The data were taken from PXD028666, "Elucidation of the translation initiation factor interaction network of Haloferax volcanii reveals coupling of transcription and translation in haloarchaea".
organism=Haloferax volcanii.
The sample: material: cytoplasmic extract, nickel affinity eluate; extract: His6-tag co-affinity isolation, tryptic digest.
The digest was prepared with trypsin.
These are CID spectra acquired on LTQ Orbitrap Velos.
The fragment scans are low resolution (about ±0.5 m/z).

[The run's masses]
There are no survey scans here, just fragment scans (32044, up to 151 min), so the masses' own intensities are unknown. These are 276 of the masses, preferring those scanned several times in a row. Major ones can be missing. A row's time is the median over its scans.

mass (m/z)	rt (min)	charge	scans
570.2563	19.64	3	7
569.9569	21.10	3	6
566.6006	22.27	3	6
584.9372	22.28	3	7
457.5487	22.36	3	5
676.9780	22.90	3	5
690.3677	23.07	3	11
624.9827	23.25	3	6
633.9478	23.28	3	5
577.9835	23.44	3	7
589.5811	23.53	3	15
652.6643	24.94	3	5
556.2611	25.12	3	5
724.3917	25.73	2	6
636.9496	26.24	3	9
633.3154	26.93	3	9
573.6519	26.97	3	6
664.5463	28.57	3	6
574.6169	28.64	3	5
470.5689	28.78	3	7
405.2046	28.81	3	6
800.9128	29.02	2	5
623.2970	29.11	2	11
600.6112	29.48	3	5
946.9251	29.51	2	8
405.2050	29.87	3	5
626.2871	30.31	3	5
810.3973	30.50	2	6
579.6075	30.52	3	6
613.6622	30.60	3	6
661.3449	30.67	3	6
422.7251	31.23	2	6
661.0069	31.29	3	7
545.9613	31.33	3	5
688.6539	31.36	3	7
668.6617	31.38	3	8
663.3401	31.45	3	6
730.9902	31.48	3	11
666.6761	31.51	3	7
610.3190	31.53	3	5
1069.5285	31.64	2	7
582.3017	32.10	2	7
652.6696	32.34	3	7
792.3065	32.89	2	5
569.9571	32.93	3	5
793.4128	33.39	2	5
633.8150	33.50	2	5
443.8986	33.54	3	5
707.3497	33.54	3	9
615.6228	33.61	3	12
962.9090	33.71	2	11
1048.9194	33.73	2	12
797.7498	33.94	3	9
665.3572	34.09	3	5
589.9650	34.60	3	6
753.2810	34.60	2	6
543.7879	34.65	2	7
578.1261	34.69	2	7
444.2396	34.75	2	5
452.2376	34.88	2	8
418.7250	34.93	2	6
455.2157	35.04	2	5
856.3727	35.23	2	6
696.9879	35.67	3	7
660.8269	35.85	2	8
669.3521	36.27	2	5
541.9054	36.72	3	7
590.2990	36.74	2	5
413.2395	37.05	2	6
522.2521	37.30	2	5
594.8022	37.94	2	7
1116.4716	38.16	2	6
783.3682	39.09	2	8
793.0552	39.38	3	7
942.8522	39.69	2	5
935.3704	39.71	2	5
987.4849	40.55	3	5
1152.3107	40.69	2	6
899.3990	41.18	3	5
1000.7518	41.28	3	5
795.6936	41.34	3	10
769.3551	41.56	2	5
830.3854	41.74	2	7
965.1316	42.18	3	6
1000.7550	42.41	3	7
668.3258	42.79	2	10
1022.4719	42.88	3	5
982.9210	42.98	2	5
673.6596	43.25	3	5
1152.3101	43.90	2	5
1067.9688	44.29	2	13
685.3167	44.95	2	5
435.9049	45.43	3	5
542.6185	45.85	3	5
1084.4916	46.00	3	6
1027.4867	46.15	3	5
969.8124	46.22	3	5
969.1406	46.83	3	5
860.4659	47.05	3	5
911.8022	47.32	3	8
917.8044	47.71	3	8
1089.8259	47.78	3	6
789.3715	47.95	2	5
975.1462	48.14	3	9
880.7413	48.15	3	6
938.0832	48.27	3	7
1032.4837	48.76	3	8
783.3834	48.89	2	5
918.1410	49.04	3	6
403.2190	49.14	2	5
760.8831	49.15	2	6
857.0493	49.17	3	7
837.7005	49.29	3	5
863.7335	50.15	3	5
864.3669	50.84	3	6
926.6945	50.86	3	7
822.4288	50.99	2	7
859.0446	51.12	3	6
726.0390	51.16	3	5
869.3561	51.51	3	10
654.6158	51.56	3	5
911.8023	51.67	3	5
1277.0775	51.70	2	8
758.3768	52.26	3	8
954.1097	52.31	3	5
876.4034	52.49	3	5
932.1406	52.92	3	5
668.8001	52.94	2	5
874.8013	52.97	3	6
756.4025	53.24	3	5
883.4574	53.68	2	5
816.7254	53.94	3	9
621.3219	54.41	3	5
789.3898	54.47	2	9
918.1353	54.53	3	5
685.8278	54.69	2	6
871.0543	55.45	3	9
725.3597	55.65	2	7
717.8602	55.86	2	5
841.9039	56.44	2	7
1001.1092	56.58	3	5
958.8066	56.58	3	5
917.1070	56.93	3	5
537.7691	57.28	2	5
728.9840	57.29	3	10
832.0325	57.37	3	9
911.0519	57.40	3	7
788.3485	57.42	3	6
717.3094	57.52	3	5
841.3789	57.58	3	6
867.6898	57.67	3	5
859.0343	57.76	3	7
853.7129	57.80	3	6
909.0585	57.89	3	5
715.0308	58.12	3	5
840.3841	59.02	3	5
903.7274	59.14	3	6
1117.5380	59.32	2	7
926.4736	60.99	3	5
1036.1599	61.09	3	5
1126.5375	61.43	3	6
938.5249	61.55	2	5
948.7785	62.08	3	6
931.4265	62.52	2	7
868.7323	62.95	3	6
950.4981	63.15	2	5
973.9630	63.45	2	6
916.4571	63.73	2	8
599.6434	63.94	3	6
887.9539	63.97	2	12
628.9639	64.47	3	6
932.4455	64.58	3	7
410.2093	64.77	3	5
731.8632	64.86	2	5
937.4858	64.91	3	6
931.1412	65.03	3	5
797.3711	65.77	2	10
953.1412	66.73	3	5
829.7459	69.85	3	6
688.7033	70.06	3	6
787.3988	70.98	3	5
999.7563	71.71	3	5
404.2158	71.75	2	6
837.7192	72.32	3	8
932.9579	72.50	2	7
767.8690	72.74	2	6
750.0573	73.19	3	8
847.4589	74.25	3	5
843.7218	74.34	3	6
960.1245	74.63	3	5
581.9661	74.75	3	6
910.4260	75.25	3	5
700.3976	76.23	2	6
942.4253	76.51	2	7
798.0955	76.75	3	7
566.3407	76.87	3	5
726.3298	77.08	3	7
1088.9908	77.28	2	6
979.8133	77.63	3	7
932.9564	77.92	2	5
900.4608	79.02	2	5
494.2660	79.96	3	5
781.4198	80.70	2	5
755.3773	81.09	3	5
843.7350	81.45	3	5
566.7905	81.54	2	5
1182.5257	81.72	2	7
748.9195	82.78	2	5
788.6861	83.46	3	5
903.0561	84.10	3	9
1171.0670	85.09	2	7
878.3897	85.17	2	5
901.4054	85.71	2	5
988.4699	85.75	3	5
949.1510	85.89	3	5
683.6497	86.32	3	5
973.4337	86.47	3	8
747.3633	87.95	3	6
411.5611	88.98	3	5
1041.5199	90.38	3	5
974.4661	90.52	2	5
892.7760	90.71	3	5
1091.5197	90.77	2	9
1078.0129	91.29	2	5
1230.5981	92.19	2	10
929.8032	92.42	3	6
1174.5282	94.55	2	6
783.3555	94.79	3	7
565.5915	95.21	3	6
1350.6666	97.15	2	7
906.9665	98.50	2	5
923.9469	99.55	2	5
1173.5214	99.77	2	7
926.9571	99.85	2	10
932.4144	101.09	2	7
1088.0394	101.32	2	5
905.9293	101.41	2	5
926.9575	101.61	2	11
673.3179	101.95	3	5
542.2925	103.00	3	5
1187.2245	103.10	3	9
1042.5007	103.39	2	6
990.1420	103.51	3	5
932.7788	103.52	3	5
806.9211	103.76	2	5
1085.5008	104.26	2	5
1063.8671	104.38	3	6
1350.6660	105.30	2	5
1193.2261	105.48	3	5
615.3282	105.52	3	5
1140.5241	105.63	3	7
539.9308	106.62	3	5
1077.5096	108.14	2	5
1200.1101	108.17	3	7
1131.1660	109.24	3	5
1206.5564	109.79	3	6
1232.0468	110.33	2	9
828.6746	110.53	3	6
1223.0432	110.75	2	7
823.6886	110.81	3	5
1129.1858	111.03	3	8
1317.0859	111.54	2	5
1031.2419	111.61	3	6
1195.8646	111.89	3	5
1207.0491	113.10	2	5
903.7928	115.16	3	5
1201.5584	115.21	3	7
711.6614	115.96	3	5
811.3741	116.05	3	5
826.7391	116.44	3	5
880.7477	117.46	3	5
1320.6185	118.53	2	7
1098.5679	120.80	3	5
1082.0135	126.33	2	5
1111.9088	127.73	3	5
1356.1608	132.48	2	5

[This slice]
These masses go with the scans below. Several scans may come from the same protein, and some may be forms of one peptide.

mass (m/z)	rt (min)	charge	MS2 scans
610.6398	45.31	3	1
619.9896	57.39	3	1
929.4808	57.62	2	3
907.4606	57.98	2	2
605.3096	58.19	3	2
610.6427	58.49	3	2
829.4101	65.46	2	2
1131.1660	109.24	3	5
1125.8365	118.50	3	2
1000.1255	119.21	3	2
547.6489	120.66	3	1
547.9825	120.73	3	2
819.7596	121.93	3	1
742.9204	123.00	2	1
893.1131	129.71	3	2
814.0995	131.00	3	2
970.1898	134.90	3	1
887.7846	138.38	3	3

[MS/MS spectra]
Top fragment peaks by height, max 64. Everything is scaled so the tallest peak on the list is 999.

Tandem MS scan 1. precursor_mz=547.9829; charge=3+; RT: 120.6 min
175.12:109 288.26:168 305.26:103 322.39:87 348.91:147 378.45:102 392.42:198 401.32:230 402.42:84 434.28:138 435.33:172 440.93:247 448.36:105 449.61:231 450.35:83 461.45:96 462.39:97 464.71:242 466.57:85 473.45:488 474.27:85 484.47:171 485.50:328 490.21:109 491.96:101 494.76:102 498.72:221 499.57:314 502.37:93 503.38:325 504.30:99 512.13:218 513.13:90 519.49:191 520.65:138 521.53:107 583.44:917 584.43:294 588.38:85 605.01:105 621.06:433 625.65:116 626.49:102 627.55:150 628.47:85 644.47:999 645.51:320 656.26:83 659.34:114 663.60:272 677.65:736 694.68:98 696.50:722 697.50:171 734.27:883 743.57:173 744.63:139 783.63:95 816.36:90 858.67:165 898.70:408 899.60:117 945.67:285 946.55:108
Explained peaks: 175.12 [y1 +R] | 288.26 [y2 +I] | 401.32 [y3 +L] | 644.47 [y5 +NE] | 743.57 [y6 +V] | 945.67 [y8 +SD] | 473.45 [y8++] | 484.47 [b4] | 583.44 [b5 +V] | 696.50 [b6 +I] | 348.91 [b6++] | 783.63 [b7 +S] | 392.42 [b7++] | 898.70 [b8 +D] | 499.57 [b9++ +V] | 621.06 [b11++ +NE] | 677.65 [b12++ +L] | 734.27 [b13++ +I] | 402.42 [y3 13C] | 584.43 [b5 13C] | 645.51 [y5 13C] | 697.50 [b6 13C] | 899.60 [b8 13C] | 946.55 [y8 13C]
Hits:
1. RLVDVISDVNELIR as its M+1 isotope (confident)
Protein: Elongation factor 2 (fusA, A0A558GC71)

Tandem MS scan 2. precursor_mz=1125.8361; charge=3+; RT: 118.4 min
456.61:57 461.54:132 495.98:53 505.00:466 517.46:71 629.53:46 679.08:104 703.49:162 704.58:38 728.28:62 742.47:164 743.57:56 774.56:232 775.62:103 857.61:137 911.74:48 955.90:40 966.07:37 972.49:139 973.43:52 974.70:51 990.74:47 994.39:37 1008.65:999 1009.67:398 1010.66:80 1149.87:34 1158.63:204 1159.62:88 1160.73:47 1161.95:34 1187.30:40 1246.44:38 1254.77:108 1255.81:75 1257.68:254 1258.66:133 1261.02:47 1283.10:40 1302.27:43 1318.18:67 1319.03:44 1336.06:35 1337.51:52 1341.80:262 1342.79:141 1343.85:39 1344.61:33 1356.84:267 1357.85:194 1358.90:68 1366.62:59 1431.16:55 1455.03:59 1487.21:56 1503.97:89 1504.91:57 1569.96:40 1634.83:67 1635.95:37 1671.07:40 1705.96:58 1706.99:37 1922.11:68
Explained peaks: 517.46 [y5] | 703.49 [y7 +GE] | 774.56 [y8 +A] | 911.74 [y9 +H] | 456.61 [y9++] | 1008.65 [y10 +P] | 505.00 [y10++] | 1254.77 [y12 +MD] | 1341.80 [y13 +S] | 1569.96 [y15 +DI] | 1671.07 [y16 +T] | 742.47 [b6] | 857.61 [b7 +D] | 972.49 [b8 +D] | 1158.63 [b10 +GE] | 1257.68 [b11 +V] | 679.08 [b12++ +V] | 1503.97 [b13 +F] | 1634.83 [b14 +M] | 1705.96 [b15 +A] | 1337.51 [b24++] | 990.74 [y10-H2O] | 1356.84 [b25-H2O++ or b12] | 704.58 [y7 13C] | 743.57 [b6 13C] | 775.62 [y8 13C] | 973.43 [b8 13C] | 1009.67 [y10 13C] | 1159.62 [b10 13C] | 1255.81 [y12 13C] | 1258.66 [b11 13C] | 1342.79 [y13 13C] | 1504.91 [b13 13C] | 1635.95 [b14 13C] | 1706.99 [b15 13C]
Hits:
1. (-17.03)-QMREVDDDGEVVFMATDISMDPHAGEIATGR (confident)
Protein: Elongation factor 2 (fusA, A0A558GC71)

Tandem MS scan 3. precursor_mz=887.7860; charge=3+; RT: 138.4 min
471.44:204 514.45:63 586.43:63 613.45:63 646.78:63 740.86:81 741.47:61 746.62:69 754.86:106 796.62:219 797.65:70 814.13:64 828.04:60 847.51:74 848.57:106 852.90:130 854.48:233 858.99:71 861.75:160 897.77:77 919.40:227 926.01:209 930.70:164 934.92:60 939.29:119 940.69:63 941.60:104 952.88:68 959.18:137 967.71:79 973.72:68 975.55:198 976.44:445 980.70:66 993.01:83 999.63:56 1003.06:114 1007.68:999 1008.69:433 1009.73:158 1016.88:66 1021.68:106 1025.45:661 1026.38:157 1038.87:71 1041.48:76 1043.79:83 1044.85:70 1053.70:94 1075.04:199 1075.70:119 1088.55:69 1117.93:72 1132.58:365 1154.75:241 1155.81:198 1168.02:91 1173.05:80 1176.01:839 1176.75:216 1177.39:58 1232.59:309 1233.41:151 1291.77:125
Explained peaks: 471.44 [y4] | 586.43 [y5 +D] | 796.62 [y7 +PL] | 1007.68 [y9 +PN] | 1154.75 [y10 +F] | 1291.77 [y11 +H] | 746.62 [y13++ +AE] | 861.75 [y15++ +MV] | 919.40 [y16++ +D] | 975.55 [y17++ +L] | 1025.45 [y18++ +V] | 1075.04 [y19++ +V] | 1176.01 [y21++ +SD] | 1232.59 [y22++ +L] | 854.48 [y23+++ +P] | 514.45 [b5] | 613.45 [b6 +V] | 940.69 [b9 +VLD] | 828.04 [b15++] | 1038.87 [b19++] | 1053.70 [b10-H2O] | 1008.69 [y9 13C] | 1155.81 [y10 13C]
Hits:
1. TPLSDVVLDMVAEHFPNPLDAQPR (confident)
Protein: Elongation factor 2 (fusA, A0A558GC71)

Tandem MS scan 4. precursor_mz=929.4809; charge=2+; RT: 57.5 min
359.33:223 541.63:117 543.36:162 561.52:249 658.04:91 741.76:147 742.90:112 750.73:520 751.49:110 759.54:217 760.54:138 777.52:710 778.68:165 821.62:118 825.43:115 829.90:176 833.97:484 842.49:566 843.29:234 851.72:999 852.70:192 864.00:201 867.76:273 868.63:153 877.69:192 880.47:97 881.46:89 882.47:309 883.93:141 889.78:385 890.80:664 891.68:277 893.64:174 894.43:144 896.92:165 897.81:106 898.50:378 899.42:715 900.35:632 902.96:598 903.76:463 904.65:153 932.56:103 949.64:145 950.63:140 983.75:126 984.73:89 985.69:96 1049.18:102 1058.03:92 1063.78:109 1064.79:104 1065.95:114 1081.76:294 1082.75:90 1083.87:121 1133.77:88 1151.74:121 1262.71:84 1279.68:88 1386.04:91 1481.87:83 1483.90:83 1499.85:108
Explained peaks: 359.33 [y3 +LAR] | 561.52 [y5 +SD] | 777.52 [y7 +SE] | 851.72 [y15++] | 1081.76 [b9] | 541.63 [b9++] | 1499.85 [b13] | 750.73 [b13++] | 543.36 [y5-H2O] | 759.54 [y7-H2O] | 932.56 [y9-NH3] | 1063.78 [b9-H2O] | 1151.74 [b10-NH3] | 1279.68 [b11-H2O] | 1481.87 [b13-H2O] | 842.49 [b15++ or y15-H2O++] | 949.64 [y9 or b8-NH3] | 760.54 [y7-H2O 13C] | 778.68 [y7 13C] | 1082.75 [b9 13C]
Hits:
1. RIPTVWRGDSESDLAR (probable)
Protein: Elongation factor 2 (fusA, A0A558GC71)

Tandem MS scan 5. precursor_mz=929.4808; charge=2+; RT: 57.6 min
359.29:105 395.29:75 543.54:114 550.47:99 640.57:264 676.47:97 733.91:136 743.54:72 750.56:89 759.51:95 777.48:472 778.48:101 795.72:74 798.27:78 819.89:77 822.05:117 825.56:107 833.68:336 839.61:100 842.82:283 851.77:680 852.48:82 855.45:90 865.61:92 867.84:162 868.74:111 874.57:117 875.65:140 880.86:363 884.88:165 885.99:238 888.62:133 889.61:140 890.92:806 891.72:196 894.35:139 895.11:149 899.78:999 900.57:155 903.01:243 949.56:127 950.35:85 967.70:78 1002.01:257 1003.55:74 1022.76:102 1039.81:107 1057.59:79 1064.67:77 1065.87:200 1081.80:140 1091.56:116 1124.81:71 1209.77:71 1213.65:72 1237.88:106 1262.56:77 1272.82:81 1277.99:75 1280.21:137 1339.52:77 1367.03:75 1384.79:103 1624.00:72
The same precursor as scan 4 and at about the same time. Shared peaks include scan 4's b9, b13++, y3, y7 and y15++.
Explained peaks: 359.29 [y3 +LAR] | 777.48 [y7] | 949.56 [y9 +GD] | 851.77 [y15++] | 1081.80 [b9] | 1384.79 [b12 +SES] | 750.56 [b13++ +D] | 759.51 [y7-H2O] | 874.57 [y8-H2O] | 550.47 [b5-NH3] | 1064.67 [b9-NH3] | 1367.03 [b12-H2O] | 833.68 [b15-H2O++] | 842.82 [b15++ or y15-H2O++] | 778.48 [y7 13C]
Hits:
1. RIPTVWRGDSESDLAR (probable)
Protein: Elongation factor 2 (fusA, A0A558GC71)

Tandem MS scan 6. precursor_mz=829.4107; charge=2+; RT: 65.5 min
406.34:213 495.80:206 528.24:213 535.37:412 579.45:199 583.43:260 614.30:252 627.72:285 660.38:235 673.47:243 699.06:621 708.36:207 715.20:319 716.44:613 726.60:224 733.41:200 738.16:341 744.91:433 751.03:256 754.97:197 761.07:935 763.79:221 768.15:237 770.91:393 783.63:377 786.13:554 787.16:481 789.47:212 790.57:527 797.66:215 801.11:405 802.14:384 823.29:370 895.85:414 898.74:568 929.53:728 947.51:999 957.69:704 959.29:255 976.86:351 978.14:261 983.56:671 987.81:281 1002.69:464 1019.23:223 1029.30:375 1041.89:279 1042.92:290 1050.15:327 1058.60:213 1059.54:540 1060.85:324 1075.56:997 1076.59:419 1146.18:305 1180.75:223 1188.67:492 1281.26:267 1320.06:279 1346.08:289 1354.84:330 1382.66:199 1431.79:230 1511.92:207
Explained peaks: 406.34 [y3 +MQK] | 535.37 [y4 +E] | 947.51 [y8] | 1075.56 [y9 +Q] | 1188.67 [y10 +L] | 1431.79 [y12 +NE] | 716.44 [y12++] | 583.43 [b5] | 1511.92 [b13] | 1058.60 [y9-NH3] | 1076.59 [y9 13C]
Hits:
1. LINELQEGPEEMQK (confident)
Protein: Elongation factor 2 (fusA, A0A558GC71)

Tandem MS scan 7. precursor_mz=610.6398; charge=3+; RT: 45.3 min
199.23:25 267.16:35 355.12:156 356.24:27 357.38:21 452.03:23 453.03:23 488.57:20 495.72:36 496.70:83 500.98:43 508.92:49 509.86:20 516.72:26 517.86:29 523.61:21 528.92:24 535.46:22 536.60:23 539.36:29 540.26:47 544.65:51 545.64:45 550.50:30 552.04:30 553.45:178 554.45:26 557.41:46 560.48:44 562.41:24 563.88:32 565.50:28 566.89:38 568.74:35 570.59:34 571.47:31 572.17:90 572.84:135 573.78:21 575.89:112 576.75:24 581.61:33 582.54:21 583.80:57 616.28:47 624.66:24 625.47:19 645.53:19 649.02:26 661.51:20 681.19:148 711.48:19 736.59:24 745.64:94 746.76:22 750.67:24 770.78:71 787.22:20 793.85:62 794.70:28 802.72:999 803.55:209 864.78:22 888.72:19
Explained peaks: 681.19 [y11++] | 745.64 [y12++ +E] | 802.72 [y13++ +N] | 711.48 [b6] | 553.45 [b10-H2O++] | 199.23 [a2]
Hits:
1. LINELQEGPEEM(+15.99)QKR (probable)
Protein: Elongation factor 2 (fusA, A0A558GC71)

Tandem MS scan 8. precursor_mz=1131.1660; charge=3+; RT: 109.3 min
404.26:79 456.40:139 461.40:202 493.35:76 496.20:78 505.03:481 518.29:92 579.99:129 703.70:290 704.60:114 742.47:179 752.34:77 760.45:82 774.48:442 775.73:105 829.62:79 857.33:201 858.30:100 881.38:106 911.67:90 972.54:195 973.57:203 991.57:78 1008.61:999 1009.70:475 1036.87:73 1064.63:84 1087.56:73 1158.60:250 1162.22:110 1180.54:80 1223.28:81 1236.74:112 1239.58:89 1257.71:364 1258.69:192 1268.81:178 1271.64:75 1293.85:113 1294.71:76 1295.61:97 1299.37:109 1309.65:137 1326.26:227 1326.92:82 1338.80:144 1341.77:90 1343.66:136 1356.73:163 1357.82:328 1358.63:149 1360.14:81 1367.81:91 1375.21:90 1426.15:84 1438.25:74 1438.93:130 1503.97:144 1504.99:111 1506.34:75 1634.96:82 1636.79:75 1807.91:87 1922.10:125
Against scan 2, the neutral mass is about 15.99 Da heavier. Recurring here: scan 2's b13, b14, y7, y8, y9, y9++, y10 and y10++. Moved by the same mass: that scan's y13 to 1357.82.
Explained peaks: 404.26 [y4] | 703.70 [y7 +GEI] | 774.48 [y8 +A] | 911.67 [y9 +H] | 456.40 [y9++] | 1008.61 [y10 +P] | 505.03 [y10++] | 1357.82 [y13 +SM(+15.99)D] | 742.47 [b6] | 857.33 [b7 +D] | 972.54 [b8 +D] | 1158.60 [b10 +GE] | 579.99 [b10++] | 1257.71 [b11 +V] | 1356.73 [b12 +V] | 1503.97 [b13 +F] | 752.34 [b13++] | 1634.96 [b14 +M] | 1922.10 [b17 +ATD] | 1309.65 [b23++] | 1438.25 [b26++ +AGE] | 991.57 [y10-NH3] | 1239.58 [b11-H2O] | 1338.80 [b12-H2O] | 829.62 [a7] | 704.60 [y7 13C] | 858.30 [b7 13C] | 1009.70 [y10 13C] | 1258.69 [b11 13C] | 1358.63 [y13 13C] | 1504.99 [b13 13C]
Hits:
1. (-17.03)-QMREVDDDGEVVFMATDISM(+15.99)DPHAGEIATGR (likely)
2. (-17.03)-QMREVDDDGEVVFM(+15.99)ATDISMDPHAGEIATGR (unlikely)
Too few site-determining ions to place the modification firmly.
Protein: Elongation factor 2 (fusA, A0A558GC71)

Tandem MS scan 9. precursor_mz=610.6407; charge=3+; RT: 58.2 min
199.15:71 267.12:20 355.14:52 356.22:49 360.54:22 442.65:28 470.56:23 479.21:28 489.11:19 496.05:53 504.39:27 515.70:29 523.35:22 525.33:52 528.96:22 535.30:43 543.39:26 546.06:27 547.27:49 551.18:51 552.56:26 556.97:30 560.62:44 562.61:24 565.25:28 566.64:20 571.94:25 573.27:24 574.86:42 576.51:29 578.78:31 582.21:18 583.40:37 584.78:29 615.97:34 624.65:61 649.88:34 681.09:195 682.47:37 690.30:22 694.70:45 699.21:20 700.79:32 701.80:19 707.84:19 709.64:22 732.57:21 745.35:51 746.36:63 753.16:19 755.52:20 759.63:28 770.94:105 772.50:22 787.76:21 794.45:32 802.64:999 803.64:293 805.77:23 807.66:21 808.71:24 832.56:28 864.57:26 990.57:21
Explained peaks: 990.57 [y8] | 681.09 [y11++ +LQE] | 802.64 [y13++ +NE] | 583.40 [b5] | 199.15 [a2]
Hits:
1. LINELQEGPEEM(+15.99)QKR (confident)
Protein: Elongation factor 2 (fusA, A0A558GC71)

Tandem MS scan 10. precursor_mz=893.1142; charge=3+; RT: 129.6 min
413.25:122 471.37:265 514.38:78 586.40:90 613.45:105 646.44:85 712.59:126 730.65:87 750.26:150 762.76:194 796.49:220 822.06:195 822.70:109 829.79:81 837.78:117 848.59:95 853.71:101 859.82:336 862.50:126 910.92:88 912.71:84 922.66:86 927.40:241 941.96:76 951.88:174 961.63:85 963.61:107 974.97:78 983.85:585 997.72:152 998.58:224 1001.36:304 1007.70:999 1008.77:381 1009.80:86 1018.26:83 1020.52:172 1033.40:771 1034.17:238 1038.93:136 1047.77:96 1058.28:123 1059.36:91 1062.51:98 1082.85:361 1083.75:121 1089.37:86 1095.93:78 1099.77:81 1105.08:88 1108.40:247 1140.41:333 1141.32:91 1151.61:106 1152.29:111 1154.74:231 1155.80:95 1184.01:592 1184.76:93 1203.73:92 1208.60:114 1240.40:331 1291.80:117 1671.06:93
Compared with scan 3, this peptide measures about 15.98 Da heavier. The peaks in common include scan 3's b5, b6, y4, y5, y7, y9, y10 and y11. Shifted by that mass, divided by the ion's charge: scan 3's y16++ to 927.40, y17++ to 983.85, y18++ to 1033.40, y19++ to 1082.85, y21++ to 1184.01.
Explained peaks: 471.37 [y4] | 586.40 [y5 +D] | 796.49 [y7 +PL] | 1007.70 [y9 +PN] | 1154.74 [y10 +F] | 1291.80 [y11 +H] | 646.44 [y11++] | 927.40 [y16++] | 983.85 [y17++ +L] | 1033.40 [y18++ +V] | 1082.85 [y19++ +V] | 1140.41 [y20++ +D] | 1184.01 [y21++ +S] | 1240.40 [y22++ +L] | 859.82 [y23+++ +P] | 514.38 [b5] | 613.45 [b6 +V] | 712.59 [b7 +V] | 762.76 [b14++] | 1671.06 [b15 +F] | 1203.73 [b22++] | 922.66 [b9-H2O] | 1008.77 [y9 13C] | 1155.80 [y10 13C]
Hits:
1. TPLSDVVLDM(+15.99)VAEHFPNPLDAQPR (confident)
Protein: Elongation factor 2 (fusA, A0A558GC71)

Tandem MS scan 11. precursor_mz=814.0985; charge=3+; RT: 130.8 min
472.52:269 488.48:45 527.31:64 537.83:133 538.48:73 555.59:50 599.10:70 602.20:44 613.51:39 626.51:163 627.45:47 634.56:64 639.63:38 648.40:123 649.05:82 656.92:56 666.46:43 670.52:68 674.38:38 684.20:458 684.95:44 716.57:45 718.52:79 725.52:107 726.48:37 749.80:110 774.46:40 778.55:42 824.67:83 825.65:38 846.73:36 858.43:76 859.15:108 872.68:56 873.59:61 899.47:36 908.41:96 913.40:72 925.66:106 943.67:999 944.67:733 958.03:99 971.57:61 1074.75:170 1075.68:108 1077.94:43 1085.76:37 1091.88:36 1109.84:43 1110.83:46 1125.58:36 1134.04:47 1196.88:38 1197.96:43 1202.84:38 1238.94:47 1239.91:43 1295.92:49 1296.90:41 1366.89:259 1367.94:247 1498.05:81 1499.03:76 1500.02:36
Explained peaks: 488.48 [y4] | 718.52 [y6 +TE] | 846.73 [y7 +Q] | 943.67 [y8 +P] | 472.52 [y8++] | 1074.75 [y9 +M] | 537.83 [y9++] | 1202.84 [y11 +GA] | 666.46 [y12++ +E] | 908.41 [y17++] | 626.51 [b7] | 725.52 [b8 +V] | 824.67 [b9 +V] | 1109.84 [b12 +DAV] | 555.59 [b12++] | 1238.94 [b13 +E] | 1295.92 [b14 +G] | 648.40 [b14++] | 1366.89 [b15 +A] | 684.20 [b15++] | 1498.05 [b16 +M] | 749.80 [b16++] | 925.66 [y8-H2O] | 627.45 [b7 13C] | 726.48 [b8 13C] | 825.65 [b9 13C] | 944.67 [y8 13C] | 1075.68 [y9 13C] | 1239.91 [b13 13C] | 1296.90 [b14 13C] | 1367.94 [b15 13C] | 1499.03 [b16 13C]
Hits:
1. AVDGALVVVDAVEGAMPQTETVLR (confident)
Protein: Elongation factor 2 (fusA, A0A558GC71)

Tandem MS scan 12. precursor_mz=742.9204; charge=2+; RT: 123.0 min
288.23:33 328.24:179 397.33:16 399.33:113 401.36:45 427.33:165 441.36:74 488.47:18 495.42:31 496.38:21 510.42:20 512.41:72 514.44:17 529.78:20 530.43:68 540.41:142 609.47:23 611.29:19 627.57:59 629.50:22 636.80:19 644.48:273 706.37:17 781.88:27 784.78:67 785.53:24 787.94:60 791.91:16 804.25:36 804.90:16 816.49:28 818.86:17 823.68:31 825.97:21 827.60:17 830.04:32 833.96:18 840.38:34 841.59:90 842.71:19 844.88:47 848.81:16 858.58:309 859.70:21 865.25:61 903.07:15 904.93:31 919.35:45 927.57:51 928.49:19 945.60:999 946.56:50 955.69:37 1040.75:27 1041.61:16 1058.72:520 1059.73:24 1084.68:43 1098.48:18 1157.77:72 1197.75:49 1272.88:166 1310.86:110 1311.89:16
Explained peaks: 288.23 [y2 +IR] | 401.36 [y3 +L] | 530.43 [y4 +E] | 644.48 [y5 +N] | 858.58 [y7 +DV] | 945.60 [y8 +S] | 1058.72 [y9 +I] | 1157.77 [y10 +V] | 1272.88 [y11 +D] | 328.24 [b3 +LVD] | 427.33 [b4 +V] | 540.41 [b5 +I] | 627.57 [b6 +S] | 841.59 [b8 +DV] | 955.69 [b9 +N] | 1084.68 [b10 +E] | 1197.75 [b11 +L] | 1310.86 [b12 +I] | 927.57 [y8-H2O] | 1040.75 [y9-H2O] | 609.47 [b6-H2O] | 823.68 [b8-H2O] | 399.33 [a4] | 842.71 [b8 13C] | 859.70 [y7 13C] | 946.56 [y8 13C] | 1059.73 [y9 13C] | 1311.89 [b12 13C]
Hits:
1. LVDVISDVNELIR (confident)
Protein: Elongation factor 2 (fusA, A0A558GC71)

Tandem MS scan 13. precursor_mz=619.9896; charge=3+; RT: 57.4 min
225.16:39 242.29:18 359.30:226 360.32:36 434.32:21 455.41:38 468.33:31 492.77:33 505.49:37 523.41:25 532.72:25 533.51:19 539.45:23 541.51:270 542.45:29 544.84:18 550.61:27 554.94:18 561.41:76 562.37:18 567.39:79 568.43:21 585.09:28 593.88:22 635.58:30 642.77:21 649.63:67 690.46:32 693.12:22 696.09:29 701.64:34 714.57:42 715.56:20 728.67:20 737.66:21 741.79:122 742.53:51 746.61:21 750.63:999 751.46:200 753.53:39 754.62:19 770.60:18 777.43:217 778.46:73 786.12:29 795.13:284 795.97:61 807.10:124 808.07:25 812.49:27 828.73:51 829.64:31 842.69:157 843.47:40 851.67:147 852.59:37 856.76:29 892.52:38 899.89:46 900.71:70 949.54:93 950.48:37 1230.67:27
Same neutral mass as scan 5, at another charge and at about the same time. The peaks in common include scan 5's b13++, y3, y7, y9 and y15++.
Explained peaks: 359.30 [y3 +LAR] | 561.41 [y5 +SD] | 690.46 [y6 +E] | 777.43 [y7 +S] | 949.54 [y9 +GD] | 696.09 [y12++ +VWR] | 746.61 [y13++ +T] | 795.13 [y14++ +P] | 851.67 [y15++ +I] | 468.33 [b4] | 567.39 [b5 +V] | 753.53 [b6 +W] | 455.41 [b7++ +R] | 541.51 [b9++ +GD] | 585.09 [b10++ +S] | 649.63 [b11++ +E] | 693.12 [b12++ +S] | 750.63 [b13++ +D] | 807.10 [b14++ +L] | 242.29 [a2] | 539.45 [a5] | 741.79 [b13-H2O++ or b13-NH3++] | 842.69 [b15++ or y15-H2O++] | 360.32 [y3 13C] | 562.37 [y5 13C] | 568.43 [b5 13C] | 754.62 [b6 13C] | 778.46 [y7 13C] | 950.48 [y9 13C]
Hits:
1. RIPTVWRGDSESDLAR (confident)
Protein: Elongation factor 2 (fusA, A0A558GC71)

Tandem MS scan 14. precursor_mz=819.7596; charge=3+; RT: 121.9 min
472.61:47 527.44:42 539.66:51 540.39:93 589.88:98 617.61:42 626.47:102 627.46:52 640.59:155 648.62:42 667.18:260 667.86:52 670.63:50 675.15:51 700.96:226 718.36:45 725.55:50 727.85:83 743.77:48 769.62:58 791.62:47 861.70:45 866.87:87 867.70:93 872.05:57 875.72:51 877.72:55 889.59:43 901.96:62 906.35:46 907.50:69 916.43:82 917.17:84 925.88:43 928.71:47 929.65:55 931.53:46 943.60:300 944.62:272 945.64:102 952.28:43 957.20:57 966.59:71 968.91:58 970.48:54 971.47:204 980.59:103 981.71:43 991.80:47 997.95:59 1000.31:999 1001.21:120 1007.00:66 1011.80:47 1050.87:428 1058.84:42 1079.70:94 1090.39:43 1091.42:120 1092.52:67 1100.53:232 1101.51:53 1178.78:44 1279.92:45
Explained peaks: 718.36 [y6] | 943.60 [y8 +PQ] | 866.87 [y16++] | 916.43 [y17++ +V] | 527.44 [b6] | 626.47 [b7 +V] | 725.55 [b8 +V] | 627.46 [b7 13C]
Hits:
1. AVDGALVVVDAVEGAM(+15.99)PQTETVLR as its M+1 isotope (unlikely)
2. AVDGALVVVDAVEGAM(+15.99)PQ(+0.98)TETVLR (unlikely)
The 1 Da shift has two readings: isotope or deamidation.
Protein: Elongation factor 2 (fusA, A0A558GC71), if the peptide is right

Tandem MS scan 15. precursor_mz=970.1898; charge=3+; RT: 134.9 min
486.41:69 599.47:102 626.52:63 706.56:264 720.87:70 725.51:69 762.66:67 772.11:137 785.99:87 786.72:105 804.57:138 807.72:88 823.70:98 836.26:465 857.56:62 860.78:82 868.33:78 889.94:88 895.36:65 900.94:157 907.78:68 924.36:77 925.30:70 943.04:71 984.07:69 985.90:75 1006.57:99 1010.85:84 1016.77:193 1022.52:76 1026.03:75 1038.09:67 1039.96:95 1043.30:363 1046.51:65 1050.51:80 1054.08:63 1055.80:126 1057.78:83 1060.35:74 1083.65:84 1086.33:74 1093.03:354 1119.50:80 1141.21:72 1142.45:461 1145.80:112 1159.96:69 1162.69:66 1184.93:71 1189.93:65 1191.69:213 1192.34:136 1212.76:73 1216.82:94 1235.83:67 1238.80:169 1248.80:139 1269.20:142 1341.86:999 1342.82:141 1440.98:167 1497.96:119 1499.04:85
Compared with scan 11, this peptide measures about 468.27 Da heavier. The peaks in common include that scan's b8, b13 and b16. Shifted by that mass, divided by the ion's charge: scan 11's y8++ to 706.56 (y12++ here), y9++ to 772.11 (y13++ here), y12++ to 900.94 (y16++ here), y17++ to 1142.45 (y21++ here).
Explained peaks: 706.56 [y12++] | 772.11 [y13++ +M] | 807.72 [y14++ +A] | 836.26 [y15++ +G] | 900.94 [y16++ +E] | 1043.30 [y19++ +DAV] | 1093.03 [y20++ +V] | 1142.45 [y21++ +V] | 1191.69 [y22++ +V] | 725.51 [b8] | 1238.80 [b13] | 1497.96 [b16 +GAM] | 1083.65 [y20-H2O++] | 1499.04 [b16 13C]
Hits:
1. AVDGALVVVDAVEGAMPQTETVLRQALR (probable)
Protein: Elongation factor 2 (fusA, A0A558GC71)

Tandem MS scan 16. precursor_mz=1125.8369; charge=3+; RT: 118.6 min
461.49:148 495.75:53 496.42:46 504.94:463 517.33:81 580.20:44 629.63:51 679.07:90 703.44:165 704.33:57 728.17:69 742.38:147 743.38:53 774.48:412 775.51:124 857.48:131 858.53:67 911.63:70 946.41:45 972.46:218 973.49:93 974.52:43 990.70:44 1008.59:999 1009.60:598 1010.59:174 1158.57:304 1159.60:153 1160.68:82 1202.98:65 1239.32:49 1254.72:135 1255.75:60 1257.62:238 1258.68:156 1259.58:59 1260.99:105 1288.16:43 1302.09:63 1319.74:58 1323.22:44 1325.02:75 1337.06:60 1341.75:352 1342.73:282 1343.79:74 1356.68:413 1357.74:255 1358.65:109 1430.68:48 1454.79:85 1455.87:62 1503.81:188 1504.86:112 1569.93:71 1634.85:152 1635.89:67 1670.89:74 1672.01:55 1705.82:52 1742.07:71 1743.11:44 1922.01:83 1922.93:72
Same precursor as scan 2 and at about the same time. Shared peaks include that scan's y8, y9, y10, y10++, y12, y13, y15 and y16.
Explained peaks: 517.33 [y5] | 703.44 [y7 +GE] | 774.48 [y8 +A] | 911.63 [y9 +H] | 1008.59 [y10 +P] | 504.94 [y10++] | 1254.72 [y12 +MD] | 1341.75 [y13 +S] | 1454.79 [y14 +I] | 728.17 [y14++] | 1569.93 [y15 +D] | 1670.89 [y16 +T] | 1742.07 [y17 +A] | 1202.98 [y23++] | 742.38 [b6] | 857.48 [b7 +D] | 972.46 [b8 +D] | 1158.57 [b10 +GE] | 1257.62 [b11 +V] | 1356.68 [b12 +V] | 679.07 [b12++] | 1503.81 [b13 +F] | 1634.85 [b14 +M] | 1705.82 [b15 +A] | 1922.01 [b17 +TD] | 1337.06 [b24++] | 990.70 [y10-H2O] | 704.33 [y7 13C] | 743.38 [b6 13C] | 775.51 [y8 13C] | 858.53 [b7 13C] | 973.49 [b8 13C] | 1009.60 [y10 13C] | 1159.60 [b10 13C] | 1255.75 [y12 13C] | 1258.68 [b11 13C] | 1342.73 [y13 13C] | 1357.74 [b12 13C] | 1455.87 [y14 13C] | 1504.86 [b13 13C] | 1635.89 [b14 13C] | 1672.01 [y16 13C] | 1743.11 [y17 13C] | 1922.93 [b17 13C]
Hits:
1. (-17.03)-QMREVDDDGEVVFMATDISMDPHAGEIATGR (confident)
Protein: Elongation factor 2 (fusA, A0A558GC71)

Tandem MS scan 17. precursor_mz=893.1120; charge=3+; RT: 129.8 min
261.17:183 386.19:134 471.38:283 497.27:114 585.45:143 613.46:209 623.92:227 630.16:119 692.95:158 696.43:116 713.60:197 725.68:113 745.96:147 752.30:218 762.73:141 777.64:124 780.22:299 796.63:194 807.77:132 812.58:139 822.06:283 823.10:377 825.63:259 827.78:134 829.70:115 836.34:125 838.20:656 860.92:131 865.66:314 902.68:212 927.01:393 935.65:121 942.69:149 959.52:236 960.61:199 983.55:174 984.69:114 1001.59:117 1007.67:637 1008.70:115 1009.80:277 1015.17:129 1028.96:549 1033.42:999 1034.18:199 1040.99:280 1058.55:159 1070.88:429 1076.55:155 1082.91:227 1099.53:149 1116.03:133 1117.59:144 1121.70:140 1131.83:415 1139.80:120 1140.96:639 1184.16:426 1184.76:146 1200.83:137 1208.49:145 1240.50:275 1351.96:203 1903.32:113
Same precursor as scan 10 and at about the same time. The peaks in common include scan 10's y4, y7, y9, y16++, y17++, y18++, y19++ and y22++.
Explained peaks: 471.38 [y4] | 796.63 [y7 +PLD] | 1007.67 [y9 +PN] | 927.01 [y16++] | 983.55 [y17++ +L] | 1033.42 [y18++ +V] | 1082.91 [y19++ +V] | 1240.50 [y22++ +LSD] | 613.46 [b6] | 825.63 [b8 +VL] | 762.73 [b14++] | 836.34 [b15++ +F] | 1139.80 [b21++] | 585.45 [a6] | 1008.70 [y9 13C]
Hits:
1. TPLSDVVLDM(+15.99)VAEHFPNPLDAQPR (probable)
Protein: Elongation factor 2 (fusA, A0A558GC71)

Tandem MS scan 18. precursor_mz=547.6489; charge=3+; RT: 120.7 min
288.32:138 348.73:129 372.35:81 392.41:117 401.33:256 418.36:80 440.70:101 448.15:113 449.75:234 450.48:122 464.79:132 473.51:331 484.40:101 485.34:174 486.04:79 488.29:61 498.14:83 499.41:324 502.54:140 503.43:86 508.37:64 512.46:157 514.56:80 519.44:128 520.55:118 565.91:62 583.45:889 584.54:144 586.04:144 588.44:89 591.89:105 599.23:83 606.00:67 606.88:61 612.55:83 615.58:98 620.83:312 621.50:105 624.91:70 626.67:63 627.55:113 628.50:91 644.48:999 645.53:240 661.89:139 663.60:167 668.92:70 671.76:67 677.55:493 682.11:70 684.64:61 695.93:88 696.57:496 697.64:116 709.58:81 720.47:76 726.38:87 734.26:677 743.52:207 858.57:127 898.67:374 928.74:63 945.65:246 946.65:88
Relative to scan 12, this peptide measures about 156.10 Da heavier. Recurring here: that scan's y2, y3, y5, y7 and y8. Shifted by that mass: scan 12's b3 to 484.40 (b4 here), b4 to 583.45 (b5 here), b5 to 696.57 (b6 here).
Explained peaks: 288.32 [y2 +IR] | 401.33 [y3 +L] | 644.48 [y5 +NE] | 743.52 [y6 +V] | 372.35 [y6++] | 858.57 [y7 +D] | 945.65 [y8 +S] | 473.51 [y8++] | 484.40 [b4] | 583.45 [b5 +V] | 696.57 [b6 +I] | 392.41 [b7++ +S] | 898.67 [b8 +D] | 499.41 [b9++ +V] | 620.83 [b11++ +NE] | 677.55 [b12++ +L] | 734.26 [b13++ +I] | 512.46 [y4-H2O] | 584.54 [b5 13C] | 645.53 [y5 13C] | 697.64 [b6 13C] | 946.65 [y8 13C]
Hits:
1. RLVDVISDVNELIR (confident)
Protein: Elongation factor 2 (fusA, A0A558GC71)

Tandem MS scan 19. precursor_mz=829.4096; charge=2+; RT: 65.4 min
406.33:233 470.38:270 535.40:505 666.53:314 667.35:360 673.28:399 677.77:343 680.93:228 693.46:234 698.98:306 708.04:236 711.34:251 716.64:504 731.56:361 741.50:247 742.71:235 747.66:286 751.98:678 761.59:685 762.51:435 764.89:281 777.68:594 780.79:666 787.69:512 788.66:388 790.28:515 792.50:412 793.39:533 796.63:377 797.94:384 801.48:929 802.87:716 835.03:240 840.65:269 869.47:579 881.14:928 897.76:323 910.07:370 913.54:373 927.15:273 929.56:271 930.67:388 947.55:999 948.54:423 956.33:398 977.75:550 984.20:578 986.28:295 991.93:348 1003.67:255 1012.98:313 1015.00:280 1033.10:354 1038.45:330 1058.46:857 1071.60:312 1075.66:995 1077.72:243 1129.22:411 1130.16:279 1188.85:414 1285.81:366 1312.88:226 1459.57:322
The same precursor as scan 6 and at about the same time. Shared peaks include that scan's y3, y4, y8, y9, y10 and y12++.
Explained peaks: 406.33 [y3 +MQK] | 535.40 [y4 +E] | 761.59 [y6 +PE] | 947.55 [y8 +EG] | 1075.66 [y9 +Q] | 1188.85 [y10 +L] | 716.64 [y12++ +NE] | 470.38 [b4] | 840.65 [b7 +LQE] | 897.76 [b8 +G] | 929.56 [y8-H2O] | 693.46 [b6-H2O] | 762.51 [y6 13C] | 948.54 [y8 13C]
Hits:
1. LINELQEGPEEMQK (confident)
Protein: Elongation factor 2 (fusA, A0A558GC71)

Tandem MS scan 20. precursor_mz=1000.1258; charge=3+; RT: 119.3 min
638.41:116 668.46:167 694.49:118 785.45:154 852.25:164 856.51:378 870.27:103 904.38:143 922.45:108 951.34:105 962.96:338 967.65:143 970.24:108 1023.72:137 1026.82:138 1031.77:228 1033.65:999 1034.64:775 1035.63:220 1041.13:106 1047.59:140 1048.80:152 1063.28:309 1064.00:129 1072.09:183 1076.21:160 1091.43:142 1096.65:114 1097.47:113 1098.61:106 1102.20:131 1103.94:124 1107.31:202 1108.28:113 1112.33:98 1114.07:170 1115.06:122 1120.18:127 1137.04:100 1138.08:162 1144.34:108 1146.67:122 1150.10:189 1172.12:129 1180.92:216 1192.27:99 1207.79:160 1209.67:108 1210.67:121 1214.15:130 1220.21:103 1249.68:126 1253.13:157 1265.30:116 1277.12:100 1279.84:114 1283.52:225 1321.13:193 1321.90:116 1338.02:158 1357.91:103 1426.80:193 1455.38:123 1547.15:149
Explained peaks: 638.41 [y6] | 785.45 [y7 +F] | 856.51 [y8 +A] | 1072.09 [b19++] | 1209.67 [b22++ +AFG] | 1253.13 [b23++ +S] | 1426.80 [b26++ +ALY] | 1210.67 [y12-H2O] | 962.96 [b17-H2O++] | 1063.28 [b19-H2O++]
Hits:
1. GMTEEKDYDWTVSVEDGTVAFGSALYK (probable)
Protein: Elongation factor 2 (fusA, A0A558GC71)

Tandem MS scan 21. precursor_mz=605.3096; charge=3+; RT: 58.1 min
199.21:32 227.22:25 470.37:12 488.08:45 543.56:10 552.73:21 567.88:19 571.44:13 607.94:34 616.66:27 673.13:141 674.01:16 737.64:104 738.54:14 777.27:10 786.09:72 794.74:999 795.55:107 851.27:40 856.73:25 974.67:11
Relative to scan 7, the neutral mass is about 15.99 Da lighter. Shifted by that mass, divided by the ion's charge: scan 7's y11++ to 673.13, y12++ to 737.64, y13++ to 794.74.
Explained peaks: 974.67 [y8] | 488.08 [y8++] | 552.73 [y9++ +E] | 616.66 [y10++ +Q] | 673.13 [y11++ +L] | 737.64 [y12++ +E] | 794.74 [y13++ +N] | 851.27 [y14++ +I] | 227.22 [b2 +LI] | 470.37 [b4 +NE] | 199.21 [a2]
Hits:
1. LINELQEGPEEMQKR (confident)
Protein: Elongation factor 2 (fusA, A0A558GC71)

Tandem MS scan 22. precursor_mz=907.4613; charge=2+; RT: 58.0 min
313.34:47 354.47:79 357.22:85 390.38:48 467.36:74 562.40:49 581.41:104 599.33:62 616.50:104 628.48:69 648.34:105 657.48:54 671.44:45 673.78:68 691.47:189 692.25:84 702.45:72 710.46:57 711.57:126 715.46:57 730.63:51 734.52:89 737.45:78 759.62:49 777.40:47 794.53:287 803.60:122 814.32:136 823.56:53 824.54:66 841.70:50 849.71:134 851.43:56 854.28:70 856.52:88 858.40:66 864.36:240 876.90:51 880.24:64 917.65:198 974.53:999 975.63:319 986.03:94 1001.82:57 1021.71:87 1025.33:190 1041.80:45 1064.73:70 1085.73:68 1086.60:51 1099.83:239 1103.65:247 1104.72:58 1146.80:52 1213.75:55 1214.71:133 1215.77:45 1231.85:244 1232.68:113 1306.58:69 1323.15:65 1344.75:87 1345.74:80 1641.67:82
Same neutral mass as scan 21, at another charge and at about the same time. Shared peaks include scan 21's y8, y10++, y12++ and y13++.
Explained peaks: 562.40 [y4] | 691.47 [y5 +E] | 917.65 [y7 +PE] | 974.53 [y8 +G] | 1103.65 [y9 +E] | 1231.85 [y10 +Q] | 616.50 [y10++] | 1344.75 [y11 +L] | 737.45 [y12++ +E] | 794.53 [y13++ +N] | 711.57 [b6] | 1085.73 [y9-H2O] | 1213.75 [y10-H2O] | 1214.71 [y10-NH3] | 823.56 [b7-NH3] | 313.34 [a3] | 975.63 [y8 13C] | 1104.72 [y9 13C] | 1215.77 [y10-NH3 13C] | 1232.68 [y10 13C] | 1345.74 [y11 13C]
Hits:
1. LINELQEGPEEMQKR (confident)
Protein: Elongation factor 2 (fusA, A0A558GC71)

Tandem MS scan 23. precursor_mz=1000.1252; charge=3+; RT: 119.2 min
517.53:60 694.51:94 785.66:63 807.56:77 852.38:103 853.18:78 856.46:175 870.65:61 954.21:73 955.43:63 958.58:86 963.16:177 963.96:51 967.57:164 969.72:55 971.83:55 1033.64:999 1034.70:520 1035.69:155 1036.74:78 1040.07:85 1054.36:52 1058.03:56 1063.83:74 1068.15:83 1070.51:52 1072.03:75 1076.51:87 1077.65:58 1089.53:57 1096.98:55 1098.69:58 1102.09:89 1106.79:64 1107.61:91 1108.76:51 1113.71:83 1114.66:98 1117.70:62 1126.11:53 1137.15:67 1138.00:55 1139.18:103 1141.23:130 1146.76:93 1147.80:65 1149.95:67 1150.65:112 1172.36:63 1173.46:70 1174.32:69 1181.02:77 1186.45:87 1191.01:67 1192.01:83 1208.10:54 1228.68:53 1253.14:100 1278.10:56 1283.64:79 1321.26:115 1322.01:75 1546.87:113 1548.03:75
The same precursor as scan 20 and at about the same time. The peaks in common include scan 20's b19++, b23++ and y8.
Explained peaks: 856.46 [y8] | 1113.71 [y11 +GTV] | 1228.68 [y12 +D] | 954.21 [b8] | 971.83 [b17++] | 1072.03 [b19++ +TV] | 1107.61 [b20++ +A] | 1181.02 [b21++ +F] | 1253.14 [b23++ +GS] | 963.16 [b17-H2O++]
Hits:
1. GMTEEKDYDWTVSVEDGTVAFGSALYK (probable)
Protein: Elongation factor 2 (fusA, A0A558GC71)

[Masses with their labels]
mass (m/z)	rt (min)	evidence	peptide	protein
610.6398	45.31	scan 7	LINELQEGPEEM(+15.99)QKR	fusA
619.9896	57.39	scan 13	RIPTVWRGDSESDLAR	fusA
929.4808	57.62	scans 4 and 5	RIPTVWRGDSESDLAR	fusA
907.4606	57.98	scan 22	LINELQEGPEEMQKR	fusA
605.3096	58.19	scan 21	LINELQEGPEEMQKR	fusA
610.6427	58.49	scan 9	LINELQEGPEEM(+15.99)QKR	fusA
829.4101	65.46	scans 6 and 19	LINELQEGPEEMQK	fusA
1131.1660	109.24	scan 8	(-17.03)-QMREVDDDGEVVFMATDISM(+15.99)DPHAGEIATGR (site uncertain)	fusA
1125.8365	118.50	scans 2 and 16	(-17.03)-QMREVDDDGEVVFMATDISMDPHAGEIATGR	fusA
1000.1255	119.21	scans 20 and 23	GMTEEKDYDWTVSVEDGTVAFGSALYK	fusA
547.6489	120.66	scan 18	RLVDVISDVNELIR	fusA
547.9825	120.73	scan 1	RLVDVISDVNELIR as its M+1 isotope	fusA
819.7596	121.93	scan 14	AVDGALVVVDAVEGAM(+15.99)PQTETVLR as its M+1 isotope (only a guess)	fusA, if the peptide is right
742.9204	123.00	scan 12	LVDVISDVNELIR	fusA
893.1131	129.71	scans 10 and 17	TPLSDVVLDM(+15.99)VAEHFPNPLDAQPR	fusA
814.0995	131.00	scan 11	AVDGALVVVDAVEGAMPQTETVLR	fusA
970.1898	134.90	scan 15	AVDGALVVVDAVEGAMPQTETVLRQALR	fusA
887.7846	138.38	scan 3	TPLSDVVLDMVAEHFPNPLDAQPR	fusA

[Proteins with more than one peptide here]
- Scans 1, 2, 3, 4, 5, 6, 7, 8, 9, 10, 11, 12, 13, 15, 16, 17, 18, 19, 20, 21, 22 and 23: 10 peptides of Elongation factor 2 (fusA, A0A558GC71). These scans cover residues 111-138, 153-207 and 241-311 of its 727 residues. Scan 14 may belong here too.